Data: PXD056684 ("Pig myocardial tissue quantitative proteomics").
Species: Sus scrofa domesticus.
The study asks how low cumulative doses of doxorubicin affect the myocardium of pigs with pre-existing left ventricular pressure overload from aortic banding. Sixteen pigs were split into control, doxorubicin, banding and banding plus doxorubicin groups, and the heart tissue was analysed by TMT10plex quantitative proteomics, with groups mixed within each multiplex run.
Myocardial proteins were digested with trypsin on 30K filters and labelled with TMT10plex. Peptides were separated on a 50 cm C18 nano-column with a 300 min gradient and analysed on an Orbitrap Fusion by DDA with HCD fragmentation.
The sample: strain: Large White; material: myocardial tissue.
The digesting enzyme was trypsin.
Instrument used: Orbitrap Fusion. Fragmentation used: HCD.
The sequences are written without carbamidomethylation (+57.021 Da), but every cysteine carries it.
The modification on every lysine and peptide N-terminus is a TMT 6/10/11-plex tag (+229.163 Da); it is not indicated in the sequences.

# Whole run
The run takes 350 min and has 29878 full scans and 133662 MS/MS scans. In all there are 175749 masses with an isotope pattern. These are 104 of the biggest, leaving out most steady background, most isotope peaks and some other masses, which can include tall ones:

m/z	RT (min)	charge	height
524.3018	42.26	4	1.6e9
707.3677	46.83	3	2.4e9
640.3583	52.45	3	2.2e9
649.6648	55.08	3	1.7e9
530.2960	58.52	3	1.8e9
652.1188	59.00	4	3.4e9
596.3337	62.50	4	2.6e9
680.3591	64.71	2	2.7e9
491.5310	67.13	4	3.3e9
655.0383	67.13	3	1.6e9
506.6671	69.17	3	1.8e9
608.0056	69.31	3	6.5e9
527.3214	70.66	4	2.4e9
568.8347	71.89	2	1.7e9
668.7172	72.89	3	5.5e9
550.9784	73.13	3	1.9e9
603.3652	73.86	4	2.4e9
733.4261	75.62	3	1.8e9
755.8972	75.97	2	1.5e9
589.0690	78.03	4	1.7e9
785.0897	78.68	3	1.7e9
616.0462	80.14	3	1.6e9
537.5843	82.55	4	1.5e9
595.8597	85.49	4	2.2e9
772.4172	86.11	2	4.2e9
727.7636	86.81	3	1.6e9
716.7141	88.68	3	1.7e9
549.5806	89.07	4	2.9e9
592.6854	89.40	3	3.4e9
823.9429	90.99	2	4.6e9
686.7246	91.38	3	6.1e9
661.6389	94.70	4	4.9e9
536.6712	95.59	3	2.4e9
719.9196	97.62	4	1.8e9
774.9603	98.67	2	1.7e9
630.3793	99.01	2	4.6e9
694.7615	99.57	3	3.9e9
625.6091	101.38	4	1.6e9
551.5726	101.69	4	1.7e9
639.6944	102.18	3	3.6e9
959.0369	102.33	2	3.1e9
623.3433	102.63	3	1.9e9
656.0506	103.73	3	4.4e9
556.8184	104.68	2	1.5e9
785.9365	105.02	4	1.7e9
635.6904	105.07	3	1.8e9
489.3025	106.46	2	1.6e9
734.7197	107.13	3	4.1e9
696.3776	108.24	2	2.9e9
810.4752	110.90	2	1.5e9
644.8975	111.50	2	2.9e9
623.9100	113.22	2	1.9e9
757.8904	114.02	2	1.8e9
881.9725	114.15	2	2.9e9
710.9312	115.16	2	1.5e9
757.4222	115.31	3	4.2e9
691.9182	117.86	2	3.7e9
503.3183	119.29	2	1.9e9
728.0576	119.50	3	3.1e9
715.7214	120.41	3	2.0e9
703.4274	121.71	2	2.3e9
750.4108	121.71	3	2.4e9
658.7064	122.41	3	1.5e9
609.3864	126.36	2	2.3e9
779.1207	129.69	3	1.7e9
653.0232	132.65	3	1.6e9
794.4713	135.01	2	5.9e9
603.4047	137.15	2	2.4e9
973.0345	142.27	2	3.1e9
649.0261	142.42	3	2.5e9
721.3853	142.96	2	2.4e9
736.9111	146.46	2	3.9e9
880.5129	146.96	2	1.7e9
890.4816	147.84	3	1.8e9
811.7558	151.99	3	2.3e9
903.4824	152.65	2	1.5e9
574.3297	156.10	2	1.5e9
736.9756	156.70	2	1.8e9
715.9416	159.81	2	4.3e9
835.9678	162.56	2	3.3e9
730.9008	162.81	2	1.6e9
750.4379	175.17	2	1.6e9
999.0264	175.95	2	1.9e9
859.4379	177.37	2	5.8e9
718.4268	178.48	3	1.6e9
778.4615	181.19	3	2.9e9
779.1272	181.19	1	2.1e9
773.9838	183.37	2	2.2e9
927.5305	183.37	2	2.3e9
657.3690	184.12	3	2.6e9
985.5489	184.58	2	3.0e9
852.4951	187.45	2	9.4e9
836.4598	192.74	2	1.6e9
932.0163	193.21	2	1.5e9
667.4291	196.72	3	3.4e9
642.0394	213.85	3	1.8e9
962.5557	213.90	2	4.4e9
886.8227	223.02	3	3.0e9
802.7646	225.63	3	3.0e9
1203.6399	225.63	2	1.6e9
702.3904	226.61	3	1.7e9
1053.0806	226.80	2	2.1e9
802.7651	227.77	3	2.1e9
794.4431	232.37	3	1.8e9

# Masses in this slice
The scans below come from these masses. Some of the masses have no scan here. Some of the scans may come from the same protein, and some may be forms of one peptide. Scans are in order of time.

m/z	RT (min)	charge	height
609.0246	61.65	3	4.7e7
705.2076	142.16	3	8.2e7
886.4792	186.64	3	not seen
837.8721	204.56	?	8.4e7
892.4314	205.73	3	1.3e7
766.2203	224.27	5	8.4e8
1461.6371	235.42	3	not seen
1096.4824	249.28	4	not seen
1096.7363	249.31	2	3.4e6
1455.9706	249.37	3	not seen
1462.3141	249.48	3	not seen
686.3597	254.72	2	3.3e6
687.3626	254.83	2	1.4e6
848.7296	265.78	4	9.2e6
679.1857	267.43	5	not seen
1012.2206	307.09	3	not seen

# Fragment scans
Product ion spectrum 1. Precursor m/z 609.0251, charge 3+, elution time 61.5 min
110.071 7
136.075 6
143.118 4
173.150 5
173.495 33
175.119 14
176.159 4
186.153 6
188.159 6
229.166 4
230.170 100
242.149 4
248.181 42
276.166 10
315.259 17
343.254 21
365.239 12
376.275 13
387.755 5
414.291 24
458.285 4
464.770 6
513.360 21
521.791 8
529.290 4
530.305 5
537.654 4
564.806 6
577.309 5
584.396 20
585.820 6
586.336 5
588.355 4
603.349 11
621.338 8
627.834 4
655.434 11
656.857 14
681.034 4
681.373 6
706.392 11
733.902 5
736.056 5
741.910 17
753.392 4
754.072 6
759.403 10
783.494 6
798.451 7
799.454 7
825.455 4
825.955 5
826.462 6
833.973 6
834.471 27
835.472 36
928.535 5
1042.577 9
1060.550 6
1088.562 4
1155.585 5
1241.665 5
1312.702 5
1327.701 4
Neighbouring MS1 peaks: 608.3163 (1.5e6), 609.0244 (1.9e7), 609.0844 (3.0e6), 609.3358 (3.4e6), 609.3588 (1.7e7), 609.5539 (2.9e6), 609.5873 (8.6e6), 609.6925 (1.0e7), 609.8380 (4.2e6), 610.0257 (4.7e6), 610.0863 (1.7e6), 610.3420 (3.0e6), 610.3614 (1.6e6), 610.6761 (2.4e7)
Explained peaks: [(175.119, "y1 +R"), (276.166, "y2 +T"), (1241.665, "y11"), (621.338, "y11^2+"), (1312.702, "y12 +A"), (656.857, "y12^2+"), (343.254, "b1 +L"), (414.291, "b2 +A"), (315.259, "a1"), (230.170, "tag ion")]
Best hit: LAPAMSPVGQPRLTR with an M+2 precursor
Assignment confidence: 55%
Alternatives: something unlisted [45%]
Source protein: FAST kinase domain-containing protein 4 (TBRG4, Q7YS91), if the peptide is right

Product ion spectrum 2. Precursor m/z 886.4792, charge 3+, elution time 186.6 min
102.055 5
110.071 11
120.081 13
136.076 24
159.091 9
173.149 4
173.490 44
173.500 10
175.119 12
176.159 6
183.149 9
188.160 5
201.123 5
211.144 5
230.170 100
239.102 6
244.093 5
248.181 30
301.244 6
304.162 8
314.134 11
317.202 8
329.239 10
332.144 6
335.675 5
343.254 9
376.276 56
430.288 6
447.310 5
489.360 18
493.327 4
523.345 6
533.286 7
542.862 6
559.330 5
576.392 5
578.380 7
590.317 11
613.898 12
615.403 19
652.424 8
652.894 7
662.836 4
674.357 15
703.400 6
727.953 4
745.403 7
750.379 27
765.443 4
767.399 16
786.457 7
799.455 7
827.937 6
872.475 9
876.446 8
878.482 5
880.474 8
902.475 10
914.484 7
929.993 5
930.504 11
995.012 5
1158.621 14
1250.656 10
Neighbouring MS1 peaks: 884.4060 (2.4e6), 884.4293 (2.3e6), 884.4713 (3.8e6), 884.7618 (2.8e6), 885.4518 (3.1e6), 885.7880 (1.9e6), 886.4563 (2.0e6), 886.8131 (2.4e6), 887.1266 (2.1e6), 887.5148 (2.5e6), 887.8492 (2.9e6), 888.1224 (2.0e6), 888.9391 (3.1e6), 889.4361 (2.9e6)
Explained peaks: [(376.276, "y1 +K"), (523.345, "y2 +F"), (799.455, "y4 +EF"), (914.484, "y5 +D"), (878.482, "y10^2+"), (317.202, "b1 +S"), (430.288, "b2 +I"), (559.330, "b3 +E"), (674.357, "b4 +D"), (902.475, "b6 +LD"), (872.475, "b11^2+"), (929.993, "b12^2+ +D"), (880.474, "precursor-18^3+"), (102.055, "imm E"), (120.081, "imm F"), (230.170, "tag ion")]
Best hit: SIEDLDENQLKDEFFK
Assignment confidence: 99%
Source protein: Sugar phosphate phosphatase (A0A8D1FL48)

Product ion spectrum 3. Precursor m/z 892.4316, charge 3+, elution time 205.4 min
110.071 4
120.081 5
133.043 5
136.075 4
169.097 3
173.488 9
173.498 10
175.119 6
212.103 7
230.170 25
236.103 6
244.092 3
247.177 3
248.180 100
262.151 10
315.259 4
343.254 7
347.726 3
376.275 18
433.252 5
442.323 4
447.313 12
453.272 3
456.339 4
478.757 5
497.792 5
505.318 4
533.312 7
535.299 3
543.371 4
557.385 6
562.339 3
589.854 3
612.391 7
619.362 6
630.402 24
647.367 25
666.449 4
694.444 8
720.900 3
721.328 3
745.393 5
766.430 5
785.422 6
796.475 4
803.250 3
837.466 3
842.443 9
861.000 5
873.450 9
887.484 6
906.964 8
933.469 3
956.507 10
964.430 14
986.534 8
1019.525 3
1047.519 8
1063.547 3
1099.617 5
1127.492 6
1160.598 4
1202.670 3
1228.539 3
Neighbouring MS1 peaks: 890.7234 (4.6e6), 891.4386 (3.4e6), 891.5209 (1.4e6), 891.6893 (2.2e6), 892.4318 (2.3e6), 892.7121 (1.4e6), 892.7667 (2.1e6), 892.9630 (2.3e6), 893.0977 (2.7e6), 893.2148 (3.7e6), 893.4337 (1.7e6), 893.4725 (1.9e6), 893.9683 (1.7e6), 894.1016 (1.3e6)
Explained peaks: [(175.119, "y1 +R"), (721.328, "y6"), (964.430, "y8 +GW"), (1127.492, "y9 +Y"), (1228.539, "y10 +T"), (343.254, "b1 +L"), (442.323, "b2 +V"), (543.371, "b3 +T"), (630.402, "b4 +S"), (887.484, "b6 +PC"), (1047.519, "b7 +C"), (1160.598, "b8 +I"), (612.391, "b4-18"), (315.259, "a1"), (1019.525, "a7"), (133.043, "imm C(cam)"), (136.075, "imm Y"), (230.170, "tag ion")]
Best hit: LVTSPCCIVTSTYGWTANMER
Assignment confidence: 99%
Source protein: Heat shock protein HSP 90-alpha (HSP90AA1, O02705)

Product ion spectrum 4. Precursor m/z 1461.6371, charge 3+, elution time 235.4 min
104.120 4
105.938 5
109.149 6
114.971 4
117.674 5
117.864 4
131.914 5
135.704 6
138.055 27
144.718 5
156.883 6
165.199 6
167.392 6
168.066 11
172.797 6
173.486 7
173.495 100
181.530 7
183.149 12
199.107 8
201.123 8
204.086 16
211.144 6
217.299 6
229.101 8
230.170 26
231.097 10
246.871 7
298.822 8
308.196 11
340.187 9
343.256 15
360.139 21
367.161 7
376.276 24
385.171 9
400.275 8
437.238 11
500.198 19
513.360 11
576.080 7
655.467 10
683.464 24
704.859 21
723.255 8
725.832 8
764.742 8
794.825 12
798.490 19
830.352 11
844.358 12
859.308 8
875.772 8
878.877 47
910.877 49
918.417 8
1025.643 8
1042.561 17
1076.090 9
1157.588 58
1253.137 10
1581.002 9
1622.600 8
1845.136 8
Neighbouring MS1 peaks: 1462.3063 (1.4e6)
Explained peaks: [(910.877, "y16^2+"), (343.256, "b1 +L"), (400.275, "b2 +G"), (513.360, "b3 +L"), (683.464, "b5 +GI"), (798.490, "b6 +D"), (1042.561, "b8 +ED"), (1157.588, "b9 +D"), (918.417, "y8-64"), (878.877, "y16-64^2+"), (655.467, "a5"), (308.196, "internal PPL"), (340.187, "internal PLE"), (360.139, "internal TEE"), (385.171, "internal DPTA"), (437.238, "internal PPLE"), (500.198, "internal PTADD"), (230.170, "tag ion")]
Best hit: LGLGIDEDDPTADDSSAAVTEEMPPLEGDDDTSRM[Oxidation]EEVD with an M+1 precursor
Assignment confidence: 40%
Alternatives: LGLGIDEDDPTADDSSAAVTEEMP[Oxidation]PLEGDDDTSRMEEVD with an M+1 precursor [5%]; LGLGIDEDDPTADDSSAAVTEEMPP[Oxidation]LEGDDDTSRMEEVD with an M+1 precursor [5%]; something unlisted [50%]
The fragments leave the site open.
Source protein: Heat shock protein HSP 90-alpha (HSP90AA1, O02705), if the peptide is right

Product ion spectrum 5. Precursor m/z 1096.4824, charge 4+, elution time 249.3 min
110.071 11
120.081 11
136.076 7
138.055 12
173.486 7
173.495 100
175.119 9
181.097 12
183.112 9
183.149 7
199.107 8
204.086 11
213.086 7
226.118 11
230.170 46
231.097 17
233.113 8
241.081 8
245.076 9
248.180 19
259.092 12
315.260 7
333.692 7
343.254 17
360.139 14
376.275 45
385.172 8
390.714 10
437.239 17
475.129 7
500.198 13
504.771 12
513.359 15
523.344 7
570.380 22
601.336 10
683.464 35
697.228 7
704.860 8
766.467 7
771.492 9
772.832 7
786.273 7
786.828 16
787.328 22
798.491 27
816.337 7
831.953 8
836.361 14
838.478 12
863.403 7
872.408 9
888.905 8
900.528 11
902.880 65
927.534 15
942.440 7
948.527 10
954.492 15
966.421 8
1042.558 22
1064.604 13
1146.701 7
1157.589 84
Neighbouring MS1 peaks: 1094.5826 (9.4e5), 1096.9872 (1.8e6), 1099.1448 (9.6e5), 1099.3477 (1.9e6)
Explained peaks: [(233.113, "y2 +VD"), (966.421, "y8"), (902.880, "y16^2+"), (343.254, "b1 +L"), (513.359, "b3 +GL"), (570.380, "b4 +G"), (683.464, "b5 +I"), (798.491, "b6 +D"), (927.534, "b7 +E"), (1042.558, "b8 +D"), (1157.589, "b9 +D"), (315.260, "a1"), (360.139, "internal TEE"), (385.172, "internal DPTA"), (437.239, "internal PPLE"), (475.129, "internal DEDD"), (500.198, "internal PTADD"), (230.170, "tag ion")]
Best hit: LGLGIDEDDPTADDSSAAVTEEM[Oxidation]PPLEGDDDTSRMEEVD with an M+1 precursor
Assignment confidence: 85%
Alternatives: something unlisted [15%]
Source protein: Heat shock protein HSP 90-alpha (HSP90AA1, O02705)

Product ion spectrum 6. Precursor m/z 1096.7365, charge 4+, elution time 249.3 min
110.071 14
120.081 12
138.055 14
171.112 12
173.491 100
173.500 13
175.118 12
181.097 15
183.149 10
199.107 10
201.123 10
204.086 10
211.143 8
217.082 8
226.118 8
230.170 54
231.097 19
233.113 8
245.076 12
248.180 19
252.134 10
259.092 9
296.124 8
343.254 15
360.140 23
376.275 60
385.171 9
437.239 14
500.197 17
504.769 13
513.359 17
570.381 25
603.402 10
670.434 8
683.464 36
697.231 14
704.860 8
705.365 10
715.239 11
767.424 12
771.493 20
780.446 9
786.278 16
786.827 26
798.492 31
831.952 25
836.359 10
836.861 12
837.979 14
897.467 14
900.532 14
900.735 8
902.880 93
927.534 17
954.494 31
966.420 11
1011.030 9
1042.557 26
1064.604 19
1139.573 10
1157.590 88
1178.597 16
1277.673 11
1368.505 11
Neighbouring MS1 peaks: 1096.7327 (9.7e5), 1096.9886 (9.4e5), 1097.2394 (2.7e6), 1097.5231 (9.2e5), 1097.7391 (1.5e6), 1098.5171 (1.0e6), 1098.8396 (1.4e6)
Explained peaks: [(233.113, "y2 +VD"), (966.420, "y8"), (902.880, "y16^2+"), (343.254, "b1 +L"), (513.359, "b3 +GL"), (570.381, "b4 +G"), (683.464, "b5 +I"), (798.492, "b6 +D"), (927.534, "b7 +E"), (1042.557, "b8 +D"), (1157.590, "b9 +D"), (1139.573, "b9-18"), (360.140, "internal TEE"), (385.171, "internal DPTA"), (437.239, "internal PPLE"), (500.197, "internal PTADD"), (230.170, "tag ion")]
Best hit: LGLGIDEDDPTADDSSAAVTEEM[Oxidation]PPLEGDDDTSRMEEVD with an M+2 precursor
Assignment confidence: 75%
Alternatives: LGLGIDEDDP[Oxidation]TADDSSAAVTEEMPPLEGDDDTSRMEEVD with an M+2 precursor [10%]
The fragments leave the site open.
Source protein: Heat shock protein HSP 90-alpha (HSP90AA1, O02705)

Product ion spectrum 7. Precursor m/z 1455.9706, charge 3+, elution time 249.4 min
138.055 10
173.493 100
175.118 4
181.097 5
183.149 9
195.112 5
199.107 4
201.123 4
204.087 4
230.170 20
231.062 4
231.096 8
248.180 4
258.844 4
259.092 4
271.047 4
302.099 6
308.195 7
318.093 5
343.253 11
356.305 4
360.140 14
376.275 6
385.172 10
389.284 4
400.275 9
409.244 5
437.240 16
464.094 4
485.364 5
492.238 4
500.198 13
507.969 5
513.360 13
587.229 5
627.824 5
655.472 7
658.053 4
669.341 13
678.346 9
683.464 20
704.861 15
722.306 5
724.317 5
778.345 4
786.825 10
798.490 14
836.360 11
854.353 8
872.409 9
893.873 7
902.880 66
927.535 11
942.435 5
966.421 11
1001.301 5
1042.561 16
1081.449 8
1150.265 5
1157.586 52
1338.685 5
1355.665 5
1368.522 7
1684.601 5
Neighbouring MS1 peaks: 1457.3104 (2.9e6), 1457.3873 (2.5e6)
Explained peaks: [(778.345, "y6"), (966.421, "y8 +TS"), (1081.449, "y9 +D"), (1368.522, "y12 +GDD"), (854.353, "y15^2+ +PLE"), (902.880, "y16^2+ +P"), (343.253, "b1 +L"), (400.275, "b2 +G"), (513.360, "b3 +L"), (683.464, "b5 +GI"), (798.490, "b6 +D"), (927.535, "b7 +E"), (1042.561, "b8 +D"), (1157.586, "b9 +D"), (893.873, "y16-18^2+"), (485.364, "a3"), (655.472, "a5"), (302.099, "internal ADD"), (308.195, "internal PPL"), (318.093, "internal DDS"), (360.140, "internal TEE"), (385.172, "internal DPTA"), (437.240, "internal PPLE"), (500.198, "internal PTADD"), (587.229, "internal PTADDS"), (230.170, "tag ion")]
Best hit: LGLGIDEDDPTADDSSAAVTEEMPPLEGDDDTSRMEEVD
Assignment confidence: 90%
Source protein: Heat shock protein HSP 90-alpha (HSP90AA1, O02705)

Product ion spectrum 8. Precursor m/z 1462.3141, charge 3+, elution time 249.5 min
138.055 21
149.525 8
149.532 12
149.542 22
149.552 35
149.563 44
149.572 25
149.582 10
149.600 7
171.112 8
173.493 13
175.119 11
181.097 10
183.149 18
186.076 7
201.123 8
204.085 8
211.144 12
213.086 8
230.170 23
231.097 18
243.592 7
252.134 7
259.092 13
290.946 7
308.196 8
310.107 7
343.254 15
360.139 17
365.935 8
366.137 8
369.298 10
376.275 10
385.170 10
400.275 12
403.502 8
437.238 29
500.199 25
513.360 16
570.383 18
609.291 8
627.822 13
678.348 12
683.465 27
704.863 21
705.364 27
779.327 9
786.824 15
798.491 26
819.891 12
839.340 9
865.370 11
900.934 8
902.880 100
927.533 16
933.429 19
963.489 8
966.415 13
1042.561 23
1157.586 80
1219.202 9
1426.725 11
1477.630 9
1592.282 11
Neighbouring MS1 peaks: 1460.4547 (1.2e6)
Explained peaks: [(865.370, "y7"), (966.415, "y8 +T"), (902.880, "y16^2+"), (343.254, "b1 +L"), (400.275, "b2 +G"), (513.360, "b3 +L"), (570.383, "b4 +G"), (683.465, "b5 +I"), (798.491, "b6 +D"), (927.533, "b7 +E"), (1042.561, "b8 +D"), (1157.586, "b9 +D"), (1426.725, "b12 +PTA"), (308.196, "internal PPL"), (360.139, "internal TEE"), (385.170, "internal DPTA"), (437.238, "internal PPLE"), (500.199, "internal PTADD"), (609.291, "internal PPLEGD"), (230.170, "tag ion")]
Best hit: LGLGIDEDDPTADDSSAAVTEEM[Oxidation]PPLEGDDDTSRMEEVD with an M+3 precursor
Assignment confidence: 85%
Alternatives: something unlisted [15%]
Source protein: Heat shock protein HSP 90-alpha (HSP90AA1, O02705)

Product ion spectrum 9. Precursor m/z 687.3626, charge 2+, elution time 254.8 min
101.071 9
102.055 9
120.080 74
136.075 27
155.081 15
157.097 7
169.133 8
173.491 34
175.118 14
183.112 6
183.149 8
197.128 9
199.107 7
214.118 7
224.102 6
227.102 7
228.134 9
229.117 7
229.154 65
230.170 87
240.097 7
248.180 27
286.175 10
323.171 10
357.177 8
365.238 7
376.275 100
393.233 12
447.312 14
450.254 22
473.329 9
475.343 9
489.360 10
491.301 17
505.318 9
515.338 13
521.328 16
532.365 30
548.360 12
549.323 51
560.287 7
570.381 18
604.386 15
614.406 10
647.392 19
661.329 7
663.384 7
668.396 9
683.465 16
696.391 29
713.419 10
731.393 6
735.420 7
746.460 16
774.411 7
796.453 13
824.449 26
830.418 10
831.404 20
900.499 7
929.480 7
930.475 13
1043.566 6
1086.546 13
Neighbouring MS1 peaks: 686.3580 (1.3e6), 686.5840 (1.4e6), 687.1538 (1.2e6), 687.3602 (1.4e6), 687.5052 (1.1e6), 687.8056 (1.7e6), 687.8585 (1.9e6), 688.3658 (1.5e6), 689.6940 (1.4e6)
Explained peaks: [(229.154, "y2 +PL"), (286.175, "y3 +G"), (393.233, "b1 +Y"), (450.254, "b2 +G"), (549.323, "b3 +V"), (696.391, "b4 +F"), (824.449, "b5 +Q"), (1086.546, "b7 +FD"), (365.238, "a1"), (521.328, "a3"), (668.396, "a4"), (796.453, "a5"), (101.071, "imm Q"), (120.080, "imm F"), (136.075, "imm Y"), (230.170, "tag ion")]
Best hit: YGVFQFDGPL with an M+2 precursor
Assignment confidence: 99%
Source protein: Sugar phosphate phosphatase (A0A8D1FL48)

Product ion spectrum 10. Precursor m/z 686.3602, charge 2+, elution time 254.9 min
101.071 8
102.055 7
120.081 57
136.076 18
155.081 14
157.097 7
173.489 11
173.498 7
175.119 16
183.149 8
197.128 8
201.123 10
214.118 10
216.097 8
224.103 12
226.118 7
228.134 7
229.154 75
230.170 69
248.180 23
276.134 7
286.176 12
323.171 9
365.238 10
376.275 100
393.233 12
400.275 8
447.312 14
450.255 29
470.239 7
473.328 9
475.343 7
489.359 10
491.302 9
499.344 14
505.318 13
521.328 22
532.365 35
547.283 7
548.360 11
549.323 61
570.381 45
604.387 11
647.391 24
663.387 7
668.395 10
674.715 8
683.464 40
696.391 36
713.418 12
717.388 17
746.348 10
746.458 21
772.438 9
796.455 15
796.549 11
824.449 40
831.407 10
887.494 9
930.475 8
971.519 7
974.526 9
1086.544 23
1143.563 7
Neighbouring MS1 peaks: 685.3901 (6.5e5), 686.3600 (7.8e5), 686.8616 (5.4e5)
Explained peaks: [(229.154, "y2 +PL"), (286.176, "y3 +G"), (393.233, "b1 +Y"), (450.255, "b2 +G"), (549.323, "b3 +V"), (696.391, "b4 +F"), (824.449, "b5 +Q"), (971.519, "b6 +F"), (1086.544, "b7 +D"), (1143.563, "b8 +G"), (365.238, "a1"), (521.328, "a3"), (668.395, "a4"), (796.455, "a5"), (101.071, "imm Q"), (120.081, "imm F"), (136.076, "imm Y"), (230.170, "tag ion")]
Best hit: YGVFQFDGPL
Assignment confidence: 99%
Source protein: Sugar phosphate phosphatase (A0A8D1FL48)
Likely co-fragmented peptide: GLVAIITGGASGLGLATAER, 3+, precursor 686.07. Ions: y1 175.119, b2 400.275, b3 499.344, y5 547.283, b4 570.381, b5 683.464, y7 717.388, b6 796.549, y9 887.494, y10 974.526

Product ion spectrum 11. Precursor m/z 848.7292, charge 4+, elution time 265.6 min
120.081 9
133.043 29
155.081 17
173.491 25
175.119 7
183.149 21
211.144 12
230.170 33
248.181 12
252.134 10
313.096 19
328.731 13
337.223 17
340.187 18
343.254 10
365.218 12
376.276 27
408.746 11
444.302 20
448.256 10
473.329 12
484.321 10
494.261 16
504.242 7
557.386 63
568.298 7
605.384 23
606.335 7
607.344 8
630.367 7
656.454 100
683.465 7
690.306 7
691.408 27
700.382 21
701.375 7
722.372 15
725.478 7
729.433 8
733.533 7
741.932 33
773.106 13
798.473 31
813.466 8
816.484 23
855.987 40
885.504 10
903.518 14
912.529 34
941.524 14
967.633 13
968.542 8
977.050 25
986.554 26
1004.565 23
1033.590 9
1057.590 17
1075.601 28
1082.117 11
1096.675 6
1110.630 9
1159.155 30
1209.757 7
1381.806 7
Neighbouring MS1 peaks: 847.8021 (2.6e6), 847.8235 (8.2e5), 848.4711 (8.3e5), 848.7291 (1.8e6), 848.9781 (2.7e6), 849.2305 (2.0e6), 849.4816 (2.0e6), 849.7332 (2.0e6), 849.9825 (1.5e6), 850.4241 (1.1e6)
Explained peaks: [(376.276, "y1 +K"), (733.533, "y2 +K"), (967.633, "y4 +SF"), (484.321, "y4^2+"), (1096.675, "y5 +E"), (1209.757, "y6 +L"), (605.384, "y6^2+"), (1381.806, "y8 +GD"), (691.408, "y8^2+"), (741.932, "y9^2+ +T"), (798.473, "y10^2+ +L"), (855.987, "y11^2+ +D"), (912.529, "y12^2+ +L"), (977.050, "y13^2+ +E"), (1033.590, "y14^2+ +L"), (1082.117, "y15^2+ +P"), (1110.630, "y16^2+ +G"), (1159.155, "y17^2+ +P"), (773.106, "y17^3+"), (343.254, "b1 +L"), (444.302, "b2 +T"), (557.386, "b3 +L"), (656.454, "b4 +V"), (816.484, "b5 +C"), (903.518, "b6 +S"), (1004.565, "b7 +T"), (1075.601, "b8 +A"), (968.542, "y13-17^2+"), (885.504, "b6-18"), (986.554, "b7-18"), (1057.590, "b8-18"), (155.081, "internal PG"), (183.149, "internal PL-28"), (211.144, "internal PL"), (252.134, "internal PGP"), (340.187, "internal PLE"), (365.218, "internal PGPL"), (494.261, "internal PGPLE"), (568.298, "internal PLELD"), (607.344, "internal PGPLEL"), (120.081, "imm F"), (133.043, "imm C(cam)"), (230.170, "tag ion")]
Best hit: LTLVCSTAPGPLELDLTGDLESFKK
Assignment confidence: 99%
Source protein: Rho GDP-dissociation inhibitor 1 (ARHGDIA, A0A8D1SFL6)

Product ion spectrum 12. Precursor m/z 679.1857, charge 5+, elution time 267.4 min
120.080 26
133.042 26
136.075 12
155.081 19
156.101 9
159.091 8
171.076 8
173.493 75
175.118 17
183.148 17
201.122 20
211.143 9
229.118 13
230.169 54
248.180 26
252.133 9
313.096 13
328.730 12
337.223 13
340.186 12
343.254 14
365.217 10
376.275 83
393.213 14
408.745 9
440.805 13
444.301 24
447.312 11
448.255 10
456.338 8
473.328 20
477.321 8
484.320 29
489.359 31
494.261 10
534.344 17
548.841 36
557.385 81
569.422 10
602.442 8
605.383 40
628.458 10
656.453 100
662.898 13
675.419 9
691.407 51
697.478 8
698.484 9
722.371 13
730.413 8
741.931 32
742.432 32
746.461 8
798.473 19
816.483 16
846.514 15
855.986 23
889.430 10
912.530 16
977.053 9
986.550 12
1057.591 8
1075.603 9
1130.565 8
Same neutral mass as scan 11, at another charge, but 2 min later. Recurring here: that scan's y4^2+, y6^2+, y8^2+, y9^2+, y10^2+, y11^2+, y12^2+ and y13^2+.
Explained peaks: [(376.275, "y1 +K"), (440.805, "y3^2+ +FK"), (484.320, "y4^2+ +S"), (548.841, "y5^2+ +E"), (605.383, "y6^2+ +L"), (662.898, "y7^2+ +D"), (691.407, "y8^2+ +G"), (741.931, "y9^2+ +T"), (798.473, "y10^2+ +L"), (855.986, "y11^2+ +D"), (912.530, "y12^2+ +L"), (977.053, "y13^2+ +E"), (343.254, "b1 +L"), (444.301, "b2 +T"), (557.385, "b3 +L"), (656.453, "b4 +V"), (816.483, "b5 +C"), (1075.603, "b8 +STA"), (986.550, "b7-18"), (1057.591, "b8-18"), (628.458, "a4"), (155.081, "internal PG"), (183.148, "internal PL-28"), (201.122, "internal LD-28"), (211.143, "internal PL"), (229.118, "internal LD"), (252.133, "internal PGP"), (340.186, "internal PLE"), (365.217, "internal PGPL"), (494.261, "internal PGPLE"), (120.080, "imm F"), (133.042, "imm C(cam)"), (230.169, "tag ion"), (742.432, "y9^2+ isotope")]
Best hit: LTLVCSTAPGPLELDLTGDLESFKK
Assignment confidence: 99%
Source protein: Rho GDP-dissociation inhibitor 1 (ARHGDIA, A0A8D1SFL6)

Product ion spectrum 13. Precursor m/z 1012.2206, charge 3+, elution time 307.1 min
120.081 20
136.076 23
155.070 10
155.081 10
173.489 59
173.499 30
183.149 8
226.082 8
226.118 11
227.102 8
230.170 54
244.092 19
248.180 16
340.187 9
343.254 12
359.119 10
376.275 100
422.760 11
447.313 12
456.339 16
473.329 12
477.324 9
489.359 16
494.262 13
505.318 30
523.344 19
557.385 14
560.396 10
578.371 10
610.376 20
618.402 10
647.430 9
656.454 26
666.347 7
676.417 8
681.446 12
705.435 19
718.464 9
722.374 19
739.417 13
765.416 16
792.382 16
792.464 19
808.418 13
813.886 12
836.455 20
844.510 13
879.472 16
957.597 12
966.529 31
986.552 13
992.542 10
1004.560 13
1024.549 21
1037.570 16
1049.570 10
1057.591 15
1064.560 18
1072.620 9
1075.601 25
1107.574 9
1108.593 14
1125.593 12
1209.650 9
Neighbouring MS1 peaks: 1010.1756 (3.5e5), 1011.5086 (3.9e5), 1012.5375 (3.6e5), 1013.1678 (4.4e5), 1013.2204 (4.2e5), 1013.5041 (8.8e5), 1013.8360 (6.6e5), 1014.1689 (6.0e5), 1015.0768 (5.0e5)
Compared with scan 11, this peptide measures about 357.25 Da lighter. Shared peaks include that scan's b1, b3, b4, b7, b8 and y1. Moved by the same mass: scan 11's y4 to 610.376 (y3 here), y5 to 739.417 (y4 here), y8 to 1024.549 (y7 here).
Explained peaks: [(376.275, "y1 +K"), (523.344, "y2 +F"), (610.376, "y3 +S"), (739.417, "y4 +E"), (1024.549, "y7 +GDL"), (1125.593, "y8 +T"), (343.254, "b1 +L"), (557.385, "b3 +TL"), (656.454, "b4 +V"), (1004.560, "b7 +CST"), (1075.601, "b8 +A"), (986.552, "b7-18"), (1057.591, "b8-18"), (226.118, "internal APG"), (340.187, "internal PLE"), (494.262, "internal PGPLE"), (120.081, "imm F"), (230.170, "tag ion")]
Best hit: LTLVCSTAPGPLELDLTGDLESFK
Assignment confidence: 90%
Source protein: Rho GDP-dissociation inhibitor 1 (ARHGDIA, A0A8D1SFL6)
Likely co-fragmented peptide: LLPQYLDQDLYAVINGGVEETTK, 3+, precursor 1013.22. Ions: b2 456.339, y2 477.324, y3 578.371, b4 681.446, y5 836.455, b5 844.510, b6 957.597, y7 992.542, y8 1049.570, b7 1072.620

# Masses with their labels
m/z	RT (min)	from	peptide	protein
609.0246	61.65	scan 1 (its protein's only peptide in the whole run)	LAPAMSPVGQPRLTR with an M+2 precursor (uncertain)	TBRG4, if the peptide is right (rests on one peptide)
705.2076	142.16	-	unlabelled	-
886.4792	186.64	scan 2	SIEDLDENQLKDEFFK	Sugar phosphate phosphatase (A0A8D1FL48)
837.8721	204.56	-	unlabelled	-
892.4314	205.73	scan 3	LVTSPCCIVTSTYGWTANMER	HSP90AA1
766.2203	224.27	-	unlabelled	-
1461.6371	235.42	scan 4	LGLGIDEDDPTADDSSAAVTEEMPPLEGDDDTSRM[Oxidation]EEVD with an M+1 precursor (only a guess)	HSP90AA1, if the peptide is right
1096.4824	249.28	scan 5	LGLGIDEDDPTADDSSAAVTEEM[Oxidation]PPLEGDDDTSRMEEVD with an M+1 precursor	HSP90AA1
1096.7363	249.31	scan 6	LGLGIDEDDPTADDSSAAVTEEM[Oxidation]PPLEGDDDTSRMEEVD with an M+2 precursor (site uncertain)	HSP90AA1
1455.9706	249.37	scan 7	LGLGIDEDDPTADDSSAAVTEEMPPLEGDDDTSRMEEVD	HSP90AA1
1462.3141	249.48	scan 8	LGLGIDEDDPTADDSSAAVTEEM[Oxidation]PPLEGDDDTSRMEEVD with an M+3 precursor	HSP90AA1
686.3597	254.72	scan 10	YGVFQFDGPL	Sugar phosphate phosphatase (A0A8D1FL48)
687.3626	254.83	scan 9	YGVFQFDGPL with an M+2 precursor	Sugar phosphate phosphatase (A0A8D1FL48)
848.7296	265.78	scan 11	LTLVCSTAPGPLELDLTGDLESFKK	ARHGDIA
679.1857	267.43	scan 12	LTLVCSTAPGPLELDLTGDLESFKK	ARHGDIA
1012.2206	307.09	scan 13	LTLVCSTAPGPLELDLTGDLESFK	ARHGDIA

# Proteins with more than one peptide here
- Scans 2, 9 and 10: 2 peptides of Sugar phosphate phosphatase (A0A8D1FL48). These scans cover residues 170-185 and 434-443 of its 443 residues.
- Scans 3, 5, 6, 7 and 8: 2 peptides of Heat shock protein HSP 90-alpha (HSP90AA1, O02705). These scans cover residues 593-613 and 695-733 of its 733 residues. Scan 4 may belong here too.
- Scans 11, 12 and 13: 2 peptides of Rho GDP-dissociation inhibitor 1 (ARHGDIA, A0A8D1SFL6). These scans cover residues 75-99 of its 299 residues.